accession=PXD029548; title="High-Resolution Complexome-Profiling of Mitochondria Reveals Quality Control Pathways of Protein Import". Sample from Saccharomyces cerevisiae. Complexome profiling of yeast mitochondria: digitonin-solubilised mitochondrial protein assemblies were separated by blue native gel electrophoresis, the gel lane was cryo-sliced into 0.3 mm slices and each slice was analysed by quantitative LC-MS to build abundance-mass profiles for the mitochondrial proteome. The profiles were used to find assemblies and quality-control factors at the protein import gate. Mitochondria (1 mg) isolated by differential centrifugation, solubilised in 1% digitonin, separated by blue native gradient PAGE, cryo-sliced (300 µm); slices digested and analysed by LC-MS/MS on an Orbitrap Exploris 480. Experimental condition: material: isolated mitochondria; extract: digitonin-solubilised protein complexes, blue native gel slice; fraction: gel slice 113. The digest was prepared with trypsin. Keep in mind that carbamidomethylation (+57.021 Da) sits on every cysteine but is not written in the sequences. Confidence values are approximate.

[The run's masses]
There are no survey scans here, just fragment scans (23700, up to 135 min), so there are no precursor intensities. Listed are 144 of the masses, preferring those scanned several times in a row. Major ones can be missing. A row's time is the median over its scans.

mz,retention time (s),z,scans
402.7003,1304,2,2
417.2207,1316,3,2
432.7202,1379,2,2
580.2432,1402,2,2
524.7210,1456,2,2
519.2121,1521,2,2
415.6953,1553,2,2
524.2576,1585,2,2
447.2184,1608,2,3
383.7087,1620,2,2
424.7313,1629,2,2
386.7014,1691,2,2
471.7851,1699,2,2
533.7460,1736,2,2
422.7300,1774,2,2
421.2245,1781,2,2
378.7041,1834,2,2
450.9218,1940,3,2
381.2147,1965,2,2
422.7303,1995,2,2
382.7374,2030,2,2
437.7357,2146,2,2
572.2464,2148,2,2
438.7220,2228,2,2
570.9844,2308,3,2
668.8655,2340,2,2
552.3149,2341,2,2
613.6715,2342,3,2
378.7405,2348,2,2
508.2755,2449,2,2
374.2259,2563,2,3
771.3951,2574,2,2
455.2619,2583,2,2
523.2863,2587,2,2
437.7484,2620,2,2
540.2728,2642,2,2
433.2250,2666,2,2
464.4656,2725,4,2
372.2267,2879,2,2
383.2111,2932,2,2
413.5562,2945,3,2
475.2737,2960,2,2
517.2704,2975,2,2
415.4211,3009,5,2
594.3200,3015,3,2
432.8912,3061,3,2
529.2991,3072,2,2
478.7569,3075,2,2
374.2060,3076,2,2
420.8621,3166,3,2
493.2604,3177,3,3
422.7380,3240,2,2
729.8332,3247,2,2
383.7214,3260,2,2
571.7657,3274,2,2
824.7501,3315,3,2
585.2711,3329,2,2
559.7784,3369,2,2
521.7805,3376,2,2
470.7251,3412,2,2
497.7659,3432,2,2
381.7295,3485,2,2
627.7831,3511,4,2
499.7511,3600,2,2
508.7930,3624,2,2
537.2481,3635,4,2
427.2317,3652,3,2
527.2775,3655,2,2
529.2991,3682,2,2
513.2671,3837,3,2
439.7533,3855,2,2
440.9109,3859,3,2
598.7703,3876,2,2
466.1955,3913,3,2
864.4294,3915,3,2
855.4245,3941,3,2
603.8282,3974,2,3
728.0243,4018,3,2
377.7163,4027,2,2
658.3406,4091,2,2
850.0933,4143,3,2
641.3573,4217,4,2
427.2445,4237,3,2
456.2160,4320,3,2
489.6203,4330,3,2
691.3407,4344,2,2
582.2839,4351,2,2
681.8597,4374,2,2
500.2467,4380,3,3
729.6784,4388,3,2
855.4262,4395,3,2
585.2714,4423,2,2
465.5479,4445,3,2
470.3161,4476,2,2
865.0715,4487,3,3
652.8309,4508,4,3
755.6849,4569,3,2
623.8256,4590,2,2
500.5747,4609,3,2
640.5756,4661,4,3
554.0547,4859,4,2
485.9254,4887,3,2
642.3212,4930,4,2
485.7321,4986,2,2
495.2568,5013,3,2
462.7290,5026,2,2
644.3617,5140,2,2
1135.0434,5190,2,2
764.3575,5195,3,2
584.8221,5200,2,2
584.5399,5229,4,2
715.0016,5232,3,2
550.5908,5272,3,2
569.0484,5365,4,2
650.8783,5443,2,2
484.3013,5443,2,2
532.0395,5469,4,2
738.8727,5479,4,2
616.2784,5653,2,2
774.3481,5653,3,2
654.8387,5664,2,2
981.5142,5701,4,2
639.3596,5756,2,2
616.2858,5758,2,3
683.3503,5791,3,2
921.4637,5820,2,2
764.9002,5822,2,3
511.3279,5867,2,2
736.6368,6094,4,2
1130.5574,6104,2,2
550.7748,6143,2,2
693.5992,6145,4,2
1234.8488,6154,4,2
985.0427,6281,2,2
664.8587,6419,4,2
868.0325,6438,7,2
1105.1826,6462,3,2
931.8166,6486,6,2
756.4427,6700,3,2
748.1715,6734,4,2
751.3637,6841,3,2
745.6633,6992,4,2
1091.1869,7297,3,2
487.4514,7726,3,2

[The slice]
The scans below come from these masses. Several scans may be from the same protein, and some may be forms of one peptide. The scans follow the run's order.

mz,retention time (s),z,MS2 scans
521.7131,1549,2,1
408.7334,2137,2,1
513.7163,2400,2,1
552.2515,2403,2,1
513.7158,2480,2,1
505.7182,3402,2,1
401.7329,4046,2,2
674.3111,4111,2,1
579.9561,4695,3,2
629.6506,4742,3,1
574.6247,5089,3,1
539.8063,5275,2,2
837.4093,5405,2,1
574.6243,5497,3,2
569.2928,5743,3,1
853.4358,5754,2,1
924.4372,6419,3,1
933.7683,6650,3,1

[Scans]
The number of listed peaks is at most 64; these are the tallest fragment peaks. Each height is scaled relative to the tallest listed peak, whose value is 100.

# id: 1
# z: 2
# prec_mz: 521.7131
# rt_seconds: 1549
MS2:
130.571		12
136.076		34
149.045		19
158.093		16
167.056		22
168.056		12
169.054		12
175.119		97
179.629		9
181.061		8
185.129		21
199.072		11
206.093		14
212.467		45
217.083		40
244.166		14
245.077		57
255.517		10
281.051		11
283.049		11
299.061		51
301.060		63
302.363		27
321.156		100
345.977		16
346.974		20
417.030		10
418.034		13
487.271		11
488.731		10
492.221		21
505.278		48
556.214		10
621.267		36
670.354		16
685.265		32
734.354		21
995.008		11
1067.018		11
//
Top candidate: DEIEM(+15.99)SM(+15.99)R
Match probability: 99%
Annotation: 158.093 is y(1)-17, 175.119 is y(1), 217.083 is a(2), 245.077 is b(2), 492.221 is y(4)-64, 556.214 is y(4), 621.267 is y(5)-64, 685.265 is y(5), 734.354 is y(6)-64

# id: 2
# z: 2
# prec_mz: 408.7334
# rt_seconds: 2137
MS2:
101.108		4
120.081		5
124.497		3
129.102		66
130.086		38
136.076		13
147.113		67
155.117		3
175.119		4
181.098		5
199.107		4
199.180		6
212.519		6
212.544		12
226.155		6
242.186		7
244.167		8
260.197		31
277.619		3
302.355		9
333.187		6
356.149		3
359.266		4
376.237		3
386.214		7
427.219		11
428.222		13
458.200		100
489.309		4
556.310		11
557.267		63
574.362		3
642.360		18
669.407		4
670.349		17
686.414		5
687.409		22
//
Top candidate: (+27.99)-RGTDVLK
Match probability: 70%
Also possible: RGT(+27.99)DVLK, probability 10%; none of these, probability 20%
Annotation for the leading candidate: 101.108 is immonium K, 129.102 is y(1)-18, 130.086 is y(1)-17, 147.113 is y(1), 242.186 is y(2)-18, 260.197 is y(2), 359.266 is y(3), 458.200 is b(4), 557.267 is b(5), 642.360 is a(6), 670.349 is b(6)

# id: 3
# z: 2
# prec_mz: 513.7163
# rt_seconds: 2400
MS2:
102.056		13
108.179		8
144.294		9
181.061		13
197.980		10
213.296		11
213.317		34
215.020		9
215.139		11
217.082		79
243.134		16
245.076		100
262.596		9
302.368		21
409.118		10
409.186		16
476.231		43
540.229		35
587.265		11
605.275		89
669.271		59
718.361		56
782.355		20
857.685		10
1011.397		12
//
Relative to scan 1, the neutral mass is about 15.99 Da lighter. Recurring here: scan 1's b(2). Shifted by that mass: scan 1's y(4) to 540.229, y(5) to 669.271.
Top candidate: DEIEMSM(+15.99)R
Match probability: 95%
Annotation: 102.056 is immonium E, 215.139 is int(EI-28), 217.082 is a(2), 243.134 is int(EI), 245.076 is b(2), 409.186 is y(3), 476.231 is y(4)-64, 540.229 is y(4), 605.275 is y(5)-64, 669.271 is y(5), 718.361 is y(6)-64, 782.355 is y(6)

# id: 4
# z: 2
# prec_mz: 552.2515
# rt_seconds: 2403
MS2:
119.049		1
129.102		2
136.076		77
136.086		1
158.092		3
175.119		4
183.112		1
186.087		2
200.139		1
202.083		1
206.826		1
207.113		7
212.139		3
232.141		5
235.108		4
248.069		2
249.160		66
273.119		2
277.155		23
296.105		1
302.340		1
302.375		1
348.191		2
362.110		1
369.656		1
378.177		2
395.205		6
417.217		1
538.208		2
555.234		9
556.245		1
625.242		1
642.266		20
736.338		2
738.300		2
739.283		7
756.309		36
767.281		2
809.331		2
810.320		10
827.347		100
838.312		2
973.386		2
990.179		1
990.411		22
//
Top candidate: LYANSCYGR
Match probability: 99%
Annotation: 136.076 is immonium Y, 158.092 is y(1)-17, 175.119 is y(1), 186.087 is int(AN), 202.083 is int(NS), 207.113 is int(YA-28), 232.141 is y(2), 235.108 is int(YA), 248.069 is int(SC), 249.160 is a(2), 273.119 is int(ANS), 277.155 is b(2), 348.191 is b(3), 362.110 is int(NSC), 369.656 is y(6)-18^2+, 378.177 is y(3)-17, 395.205 is y(3), 538.208 is y(4)-17, 555.234 is y(4), 625.242 is y(5)-17, 642.266 is y(5), 738.300 is y(6)-18, 739.283 is y(6)-17, 756.309 is y(6), 809.331 is y(7)-18, 810.320 is y(7)-17, 827.347 is y(7), 973.386 is y(8)-17, 990.411 is y(8)

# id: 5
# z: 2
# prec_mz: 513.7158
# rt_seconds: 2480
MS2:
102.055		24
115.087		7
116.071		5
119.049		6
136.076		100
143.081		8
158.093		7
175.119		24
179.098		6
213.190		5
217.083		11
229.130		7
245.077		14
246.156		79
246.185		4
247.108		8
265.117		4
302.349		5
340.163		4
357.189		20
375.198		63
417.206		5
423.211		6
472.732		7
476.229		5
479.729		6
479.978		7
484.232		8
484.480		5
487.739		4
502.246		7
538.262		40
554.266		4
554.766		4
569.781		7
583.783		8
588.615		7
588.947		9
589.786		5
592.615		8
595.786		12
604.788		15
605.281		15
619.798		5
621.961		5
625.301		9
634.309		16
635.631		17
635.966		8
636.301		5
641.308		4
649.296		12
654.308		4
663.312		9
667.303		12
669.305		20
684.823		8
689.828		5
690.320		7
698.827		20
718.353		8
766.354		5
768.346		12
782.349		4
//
Top candidate: DEIEM(+15.99)SMR
Match probability: 65%
Also possible: DEIEMSM(+15.99)R, probability 20%
Annotation for the leading candidate: 102.055 is immonium E, 158.093 is y(1)-17, 175.119 is y(1), 217.083 is a(2), 245.077 is b(2), 476.229 is y(4)-64, 718.353 is y(6)-64, 782.349 is y(6)

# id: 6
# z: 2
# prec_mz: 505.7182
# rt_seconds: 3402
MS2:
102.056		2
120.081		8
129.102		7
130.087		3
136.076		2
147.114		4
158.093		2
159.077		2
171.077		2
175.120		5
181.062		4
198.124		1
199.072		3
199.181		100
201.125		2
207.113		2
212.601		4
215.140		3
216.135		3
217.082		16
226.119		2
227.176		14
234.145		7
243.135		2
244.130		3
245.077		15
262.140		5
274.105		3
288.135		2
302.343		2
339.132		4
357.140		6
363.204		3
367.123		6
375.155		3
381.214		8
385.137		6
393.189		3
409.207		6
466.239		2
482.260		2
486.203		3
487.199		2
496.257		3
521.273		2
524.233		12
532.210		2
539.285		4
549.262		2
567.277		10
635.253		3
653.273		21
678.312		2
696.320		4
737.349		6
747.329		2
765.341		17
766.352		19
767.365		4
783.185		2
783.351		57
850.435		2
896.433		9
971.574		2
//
Against scan 3, this peptide measures about 16.00 Da lighter. The peaks in common include scan 3's b(2). Shifted by that mass: scan 3's y(3) to 393.189, y(4) to 524.233, y(5) to 653.273, y(6) to 766.352.
Top candidate: DEIEMSMR
Match probability: 99%
Annotation: 102.056 is immonium E, 158.093 is y(1)-17, 175.120 is y(1), 217.082 is a(2), 245.077 is b(2), 393.189 is y(3), 487.199 is b(4), 524.233 is y(4), 635.253 is y(5)-18, 653.273 is y(5), 766.352 is y(6)

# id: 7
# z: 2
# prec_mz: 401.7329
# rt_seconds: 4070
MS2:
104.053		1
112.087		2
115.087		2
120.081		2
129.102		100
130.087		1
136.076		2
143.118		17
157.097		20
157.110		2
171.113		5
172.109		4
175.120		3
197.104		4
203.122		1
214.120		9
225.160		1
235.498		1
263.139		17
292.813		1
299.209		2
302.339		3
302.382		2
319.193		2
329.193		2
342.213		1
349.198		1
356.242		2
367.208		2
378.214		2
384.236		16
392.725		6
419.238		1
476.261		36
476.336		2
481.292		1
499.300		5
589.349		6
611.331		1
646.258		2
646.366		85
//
Top candidate: GVGLGRPF
Match probability: 99%
Annotation: 112.087 is immonium R-17, 120.081 is immonium F, 129.102 is a(2), 143.118 is int(GL-28), 157.097 is b(2), 171.113 is int(GL), 214.120 is b(3), 263.139 is y(2), 319.193 is b(7)^2+, 384.236 is int(GLGR), 392.725 is parent-18^2+, 419.238 is y(3), 476.261 is y(4), 589.349 is y(5), 646.366 is y(6)

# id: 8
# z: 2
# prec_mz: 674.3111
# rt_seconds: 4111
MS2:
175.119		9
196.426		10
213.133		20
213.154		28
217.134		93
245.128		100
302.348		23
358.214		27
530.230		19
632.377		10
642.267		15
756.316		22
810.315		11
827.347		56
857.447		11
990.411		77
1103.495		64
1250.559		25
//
Compared with scan 4, this peptide measures about 244.12 Da heavier. Recurring here: scan 4's y(1), y(5), y(6), y(7) and y(8).
Top candidate: PFLYANSCYGR
Match probability: 99%
Annotation: 175.119 is y(1), 217.134 is a(2), 245.128 is b(2), 358.214 is b(3), 642.267 is y(5), 756.316 is y(6), 810.315 is y(7)-17, 827.347 is y(7), 990.411 is y(8), 1103.495 is y(9), 1250.559 is y(10)

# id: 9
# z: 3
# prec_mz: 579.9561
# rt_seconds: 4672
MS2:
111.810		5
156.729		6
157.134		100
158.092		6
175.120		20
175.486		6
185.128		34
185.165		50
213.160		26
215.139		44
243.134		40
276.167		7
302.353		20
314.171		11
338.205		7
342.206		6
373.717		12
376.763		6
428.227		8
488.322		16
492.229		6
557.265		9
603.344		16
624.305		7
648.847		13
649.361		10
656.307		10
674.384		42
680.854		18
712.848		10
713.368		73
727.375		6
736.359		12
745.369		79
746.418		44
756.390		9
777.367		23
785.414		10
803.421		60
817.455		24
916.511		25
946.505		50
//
Top candidate: AIEILRDEIEM(+15.99)SM(+15.99)R
Match probability: 90%
Annotation: 157.134 is a(2), 158.092 is y(1)-17, 175.120 is y(1), 185.128 is b(2), 314.171 is b(3), 624.305 is y(10)-64^2+, 656.307 is y(10)^2+, 712.848 is y(11)^2+, 745.369 is y(12)-64^2+, 777.367 is y(12)^2+

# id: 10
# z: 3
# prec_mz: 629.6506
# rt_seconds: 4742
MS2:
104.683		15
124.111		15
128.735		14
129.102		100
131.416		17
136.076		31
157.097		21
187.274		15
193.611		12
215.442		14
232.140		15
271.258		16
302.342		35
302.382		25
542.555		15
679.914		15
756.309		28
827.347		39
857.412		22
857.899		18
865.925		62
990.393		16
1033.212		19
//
Relative to scan 4, this peptide measures about 783.44 Da heavier. The peaks in common include scan 4's y(2), y(6) and y(7).
Top candidate: GVGLGRPFLYANSCYGR
Match probability: 90%
Annotation: 129.102 is a(2), 136.076 is immonium Y, 157.097 is b(2), 232.140 is y(2), 756.309 is y(6), 827.347 is y(7), 857.412 is y(15)-17^2+, 865.925 is y(15)^2+

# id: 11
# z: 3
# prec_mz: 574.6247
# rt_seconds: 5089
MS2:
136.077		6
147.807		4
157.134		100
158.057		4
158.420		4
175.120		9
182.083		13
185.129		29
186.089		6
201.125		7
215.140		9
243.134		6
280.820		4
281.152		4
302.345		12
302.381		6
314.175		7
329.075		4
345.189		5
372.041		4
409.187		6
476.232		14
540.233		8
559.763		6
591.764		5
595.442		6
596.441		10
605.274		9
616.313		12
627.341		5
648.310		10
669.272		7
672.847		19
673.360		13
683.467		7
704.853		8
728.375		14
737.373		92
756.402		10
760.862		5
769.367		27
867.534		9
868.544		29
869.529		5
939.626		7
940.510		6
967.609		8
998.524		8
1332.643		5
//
Against scan 9, the neutral mass is about 15.99 Da lighter. The peaks in common include scan 9's b(2), b(3) and y(1). Moved by the same mass, divided by the ion's charge: that scan's y(10)^2+ to 648.310, y(11)^2+ to 704.853, y(12)^2+ to 769.367.
Top candidate: AIEILRDEIEMSM(+15.99)R
Match probability: 90%
Also possible: AIEILRDEIEM(+15.99)SMR, probability 5%
Annotation for the leading candidate: 157.134 is a(2), 175.120 is y(1), 185.129 is b(2), 314.175 is b(3), 345.189 is y(3)-64, 409.187 is y(3), 476.232 is y(4)-64, 540.233 is y(4), 591.764 is y(9)^2+, 605.274 is y(5)-64, 616.313 is y(10)-64^2+, 648.310 is y(10)^2+, 669.272 is y(5), 704.853 is y(11)^2+, 737.373 is y(12)-64^2+, 760.862 is y(12)-17^2+, 769.367 is y(12)^2+, 940.510 is b(8)

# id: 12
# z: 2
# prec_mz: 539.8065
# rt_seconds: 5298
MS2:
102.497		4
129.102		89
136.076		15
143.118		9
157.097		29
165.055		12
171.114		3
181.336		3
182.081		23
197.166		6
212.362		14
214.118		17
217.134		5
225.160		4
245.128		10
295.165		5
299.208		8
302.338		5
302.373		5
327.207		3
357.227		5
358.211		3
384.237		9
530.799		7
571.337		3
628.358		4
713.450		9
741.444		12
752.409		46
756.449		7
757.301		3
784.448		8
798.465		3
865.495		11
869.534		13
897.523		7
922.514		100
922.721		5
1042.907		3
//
Compared with scan 7, the neutral mass is about 276.15 Da heavier. Shared peaks include scan 7's b(2) and b(3). Shifted by that mass: scan 7's y(4) to 752.409 (y(6) here), y(5) to 865.495 (y(7) here), y(6) to 922.514 (y(8) here).
Top candidate: GVGLGRPFLY
Match probability: 99%
Annotation: 129.102 is a(2), 136.076 is immonium Y, 143.118 is int(GL-28), 157.097 is b(2), 171.114 is int(GL), 182.081 is y(1), 214.118 is b(3), 217.134 is int(PF-28), 245.128 is int(PF), 295.165 is y(2), 299.208 is a(4), 327.207 is b(4), 358.211 is int(PFL), 384.237 is int(GLGR), 530.799 is parent-18^2+, 752.409 is y(6), 756.449 is a(8), 784.448 is b(8), 865.495 is y(7), 869.534 is a(9), 897.523 is b(9), 922.514 is y(8)

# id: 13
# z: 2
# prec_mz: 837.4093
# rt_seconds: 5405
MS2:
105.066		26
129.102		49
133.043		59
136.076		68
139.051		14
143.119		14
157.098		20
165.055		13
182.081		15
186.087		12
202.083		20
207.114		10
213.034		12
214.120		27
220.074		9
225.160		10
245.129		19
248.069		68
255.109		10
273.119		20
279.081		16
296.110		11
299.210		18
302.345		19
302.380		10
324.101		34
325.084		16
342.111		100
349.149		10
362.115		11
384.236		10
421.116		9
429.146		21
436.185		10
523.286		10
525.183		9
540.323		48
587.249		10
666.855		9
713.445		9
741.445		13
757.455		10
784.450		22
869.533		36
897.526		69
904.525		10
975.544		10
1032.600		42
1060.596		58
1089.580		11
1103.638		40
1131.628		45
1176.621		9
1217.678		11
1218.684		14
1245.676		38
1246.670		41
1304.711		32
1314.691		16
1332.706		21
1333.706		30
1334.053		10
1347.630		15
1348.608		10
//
Against scan 12, this peptide measures about 595.21 Da heavier. Shared peaks include that scan's b(2), b(3), b(8), b(9) and y(1). Moved by the same mass: that scan's y(6) to 1347.630 (y(11) here).
Top candidate: GVGLGRPFLYANSCY
Match probability: 99%
Annotation: 129.102 is a(2), 133.043 is immonium C(cam), 136.076 is immonium Y, 157.098 is b(2), 182.081 is y(1), 186.087 is int(AN), 202.083 is int(NS), 214.120 is b(3), 220.074 is int(SC-28), 245.129 is int(PF), 248.069 is int(SC), 255.109 is int(ANS-18), 273.119 is int(ANS), 324.101 is y(2)-18, 342.111 is y(2), 349.149 is int(YAN), 362.115 is int(NSC), 384.236 is int(GLGR), 429.146 is y(3), 436.185 is int(YANS), 525.183 is y(4)-18, 540.323 is b(6), 666.855 is b(13)^2+, 784.450 is b(8), 869.533 is a(9), 897.526 is b(9), 1032.600 is a(10), 1060.596 is b(10), 1103.638 is a(11), 1131.628 is b(11), 1217.678 is a(12), 1218.684 is a(12) 13C, 1245.676 is b(12), 1246.670 is b(12) 13C, 1304.711 is a(13), 1314.691 is b(13)-18, 1332.706 is b(13), 1333.706 is b(13) 13C, 1347.630 is y(11)

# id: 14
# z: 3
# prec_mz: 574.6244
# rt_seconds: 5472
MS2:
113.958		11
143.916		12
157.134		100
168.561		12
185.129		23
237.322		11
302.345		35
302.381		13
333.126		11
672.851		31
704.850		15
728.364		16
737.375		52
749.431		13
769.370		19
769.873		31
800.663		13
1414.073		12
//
Top candidate: AIEILRDEIEM(+15.99)SMR
Match probability: 35%
Also possible: AIEILRDEIEMSM(+15.99)R, probability 20%; none of these, probability 45%
Annotation for the leading candidate: 157.134 is a(2), 185.129 is b(2), 672.851 is y(11)-64^2+, 704.850 is y(11)^2+, 737.375 is y(12)-64^2+, 769.370 is y(12)^2+, 769.873 is y(12)^2+ 13C

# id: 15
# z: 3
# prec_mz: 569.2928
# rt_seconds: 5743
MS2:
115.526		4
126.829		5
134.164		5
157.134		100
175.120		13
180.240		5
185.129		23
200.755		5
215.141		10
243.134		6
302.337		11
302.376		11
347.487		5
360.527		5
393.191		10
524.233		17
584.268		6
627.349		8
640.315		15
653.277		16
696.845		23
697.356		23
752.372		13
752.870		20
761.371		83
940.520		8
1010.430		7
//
Compared with scan 11, the neutral mass is about 16.00 Da lighter. The peaks in common include scan 11's b(2), b(8) and y(1). Shifted by that mass, divided by the ion's charge: that scan's y(3) to 393.191, y(4) to 524.233, y(5) to 653.277, y(10)^2+ to 640.315, y(11)^2+ to 696.845.
Top candidate: AIEILRDEIEMSMR
Match probability: 99%
Annotation: 157.134 is a(2), 175.120 is y(1), 185.129 is b(2), 215.141 is int(IE-28), 243.134 is int(IE), 393.191 is y(3), 524.233 is y(4), 640.315 is y(10)^2+, 653.277 is y(5), 696.845 is y(11)^2+, 752.372 is y(12)-18^2+, 752.870 is y(12)-17^2+, 761.371 is y(12)^2+, 940.520 is b(8), 1010.430 is y(8)

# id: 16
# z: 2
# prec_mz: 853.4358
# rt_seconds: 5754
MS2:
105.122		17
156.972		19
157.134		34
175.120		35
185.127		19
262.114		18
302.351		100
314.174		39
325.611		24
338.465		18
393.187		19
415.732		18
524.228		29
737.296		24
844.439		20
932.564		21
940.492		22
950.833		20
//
Same neutral mass as scan 15, in a different charge state and at about the same time. Shared peaks include that scan's b(2), y(1), y(3) and y(4).
Top candidate: AIEILRDEIEMSMR
Match probability: 90%
Annotation: 157.134 is a(2), 175.120 is y(1), 185.127 is b(2), 314.174 is b(3), 393.187 is y(3), 524.228 is y(4), 844.439 is parent-18^2+, 940.492 is b(8)

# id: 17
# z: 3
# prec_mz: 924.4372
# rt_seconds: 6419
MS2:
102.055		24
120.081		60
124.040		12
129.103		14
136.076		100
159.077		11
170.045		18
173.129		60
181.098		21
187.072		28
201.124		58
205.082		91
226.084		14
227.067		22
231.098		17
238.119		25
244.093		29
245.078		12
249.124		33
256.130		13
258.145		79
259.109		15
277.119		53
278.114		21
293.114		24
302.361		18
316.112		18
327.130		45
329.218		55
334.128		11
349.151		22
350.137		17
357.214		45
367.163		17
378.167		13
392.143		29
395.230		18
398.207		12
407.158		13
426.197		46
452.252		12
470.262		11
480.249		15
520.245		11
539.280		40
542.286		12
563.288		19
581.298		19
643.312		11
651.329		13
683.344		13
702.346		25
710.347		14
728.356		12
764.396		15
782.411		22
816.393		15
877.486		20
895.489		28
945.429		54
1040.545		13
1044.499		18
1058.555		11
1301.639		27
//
Top candidate: TVGVPNDVLYNEVYEGPTLTEFEDA
Match probability: 90%
Annotation: 102.055 is immonium E, 120.081 is immonium F, 136.076 is immonium Y, 173.129 is a(2), 187.072 is y(2)-18, 201.124 is b(2), 205.082 is y(2), 226.084 is int(NE-18), 227.067 is int(ED-18), 231.098 is int(TE), 238.119 is int(GPT-18), 244.093 is int(NE), 245.078 is int(ED), 249.124 is int(EF-28), 256.130 is int(GPT), 258.145 is b(3), 259.109 is int(EF-18), 277.119 is int(EF), 278.114 is int(YN), 293.114 is int(YE), 316.112 is y(3)-18, 327.130 is int(PND), 329.218 is a(4), 334.128 is y(3), 350.137 is int(YEG), 357.214 is b(4), 378.167 is int(TEF), 392.143 is int(FED), 407.158 is int(YNE), 426.197 is int(VPND), 520.245 is int(LYNE), 539.280 is int(PNDVL), 542.286 is int(PTLTE), 702.346 is int(PNDVLY), 764.396 is b(8)-18, 782.411 is b(8), 877.486 is b(9)-18, 895.489 is b(9), 1040.545 is b(10)-18, 1058.555 is b(10), 1301.639 is b(12)

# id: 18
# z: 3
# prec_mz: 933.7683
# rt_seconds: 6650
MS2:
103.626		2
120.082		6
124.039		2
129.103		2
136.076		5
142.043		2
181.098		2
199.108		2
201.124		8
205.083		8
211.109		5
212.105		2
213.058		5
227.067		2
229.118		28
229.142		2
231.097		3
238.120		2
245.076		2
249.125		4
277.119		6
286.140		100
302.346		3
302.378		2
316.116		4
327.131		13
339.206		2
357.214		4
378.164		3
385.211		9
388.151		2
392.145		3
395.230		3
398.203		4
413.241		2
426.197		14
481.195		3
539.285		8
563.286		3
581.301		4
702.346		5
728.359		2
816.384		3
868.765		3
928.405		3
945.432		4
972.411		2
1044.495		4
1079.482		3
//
Top candidate: (+27.99)-TVGVPNDVLYNEVYEGPTLTEFEDA
Match probability: 35%
Also possible: none of these, probability 65%
Annotation: 120.082 is immonium F, 136.076 is immonium Y, 181.098 is int(PT-18), 199.108 is int(PT), 201.124 is a(2), 205.083 is y(2), 211.109 is b(2)-18, 212.105 is int(PN), 227.067 is int(ED-18), 229.118 is b(2), 231.097 is int(TE), 245.076 is int(ED), 249.125 is int(EF-28), 277.119 is int(EF), 286.140 is b(3), 316.116 is y(3)-18, 327.131 is int(PND), 357.214 is a(4), 378.164 is int(TEF), 385.211 is b(4), 392.145 is int(FED), 413.241 is int(PTLT), 426.197 is int(VPND), 481.195 is y(4), 539.285 is int(PNDVL), 702.346 is int(PNDVLY), 1079.482 is y(10)

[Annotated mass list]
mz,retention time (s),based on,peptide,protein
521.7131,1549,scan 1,DEIEM(+15.99)SM(+15.99)R,CYB2
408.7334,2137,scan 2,(+27.99)-RGTDVLK (uncertain),"CYB2, if the peptide is right"
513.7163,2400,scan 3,DEIEMSM(+15.99)R,CYB2
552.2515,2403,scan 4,LYANSCYGR,CYB2
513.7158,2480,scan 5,DEIEM(+15.99)SMR (site uncertain),CYB2
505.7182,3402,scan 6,DEIEMSMR,CYB2
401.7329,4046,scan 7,GVGLGRPF,CYB2
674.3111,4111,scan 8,PFLYANSCYGR,CYB2
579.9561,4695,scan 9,AIEILRDEIEM(+15.99)SM(+15.99)R,CYB2
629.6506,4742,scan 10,GVGLGRPFLYANSCYGR,CYB2
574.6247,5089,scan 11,AIEILRDEIEMSM(+15.99)R (site uncertain),CYB2
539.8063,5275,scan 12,GVGLGRPFLY,CYB2
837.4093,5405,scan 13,GVGLGRPFLYANSCY,CYB2
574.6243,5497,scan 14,AIEILRDEIEM(+15.99)SMR (only a guess),"CYB2, if the peptide is right"
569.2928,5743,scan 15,AIEILRDEIEMSMR,CYB2
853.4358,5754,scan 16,AIEILRDEIEMSMR,CYB2
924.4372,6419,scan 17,TVGVPNDVLYNEVYEGPTLTEFEDA,CYB2
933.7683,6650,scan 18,(+27.99)-TVGVPNDVLYNEVYEGPTLTEFEDA (only a guess),"CYB2, if the peptide is right"

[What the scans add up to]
- Scans 1, 3, 4, 5, 6, 7, 8, 9, 10, 11, 12, 13, 15, 16 and 17: 9 peptides of L-lactate dehydrogenase (cytochrome) (CYB2, P00175). These scans cover residues 508-524, 530-543 and 567-591 of its 591 residues. Scans 2, 14 and 18 may belong here too.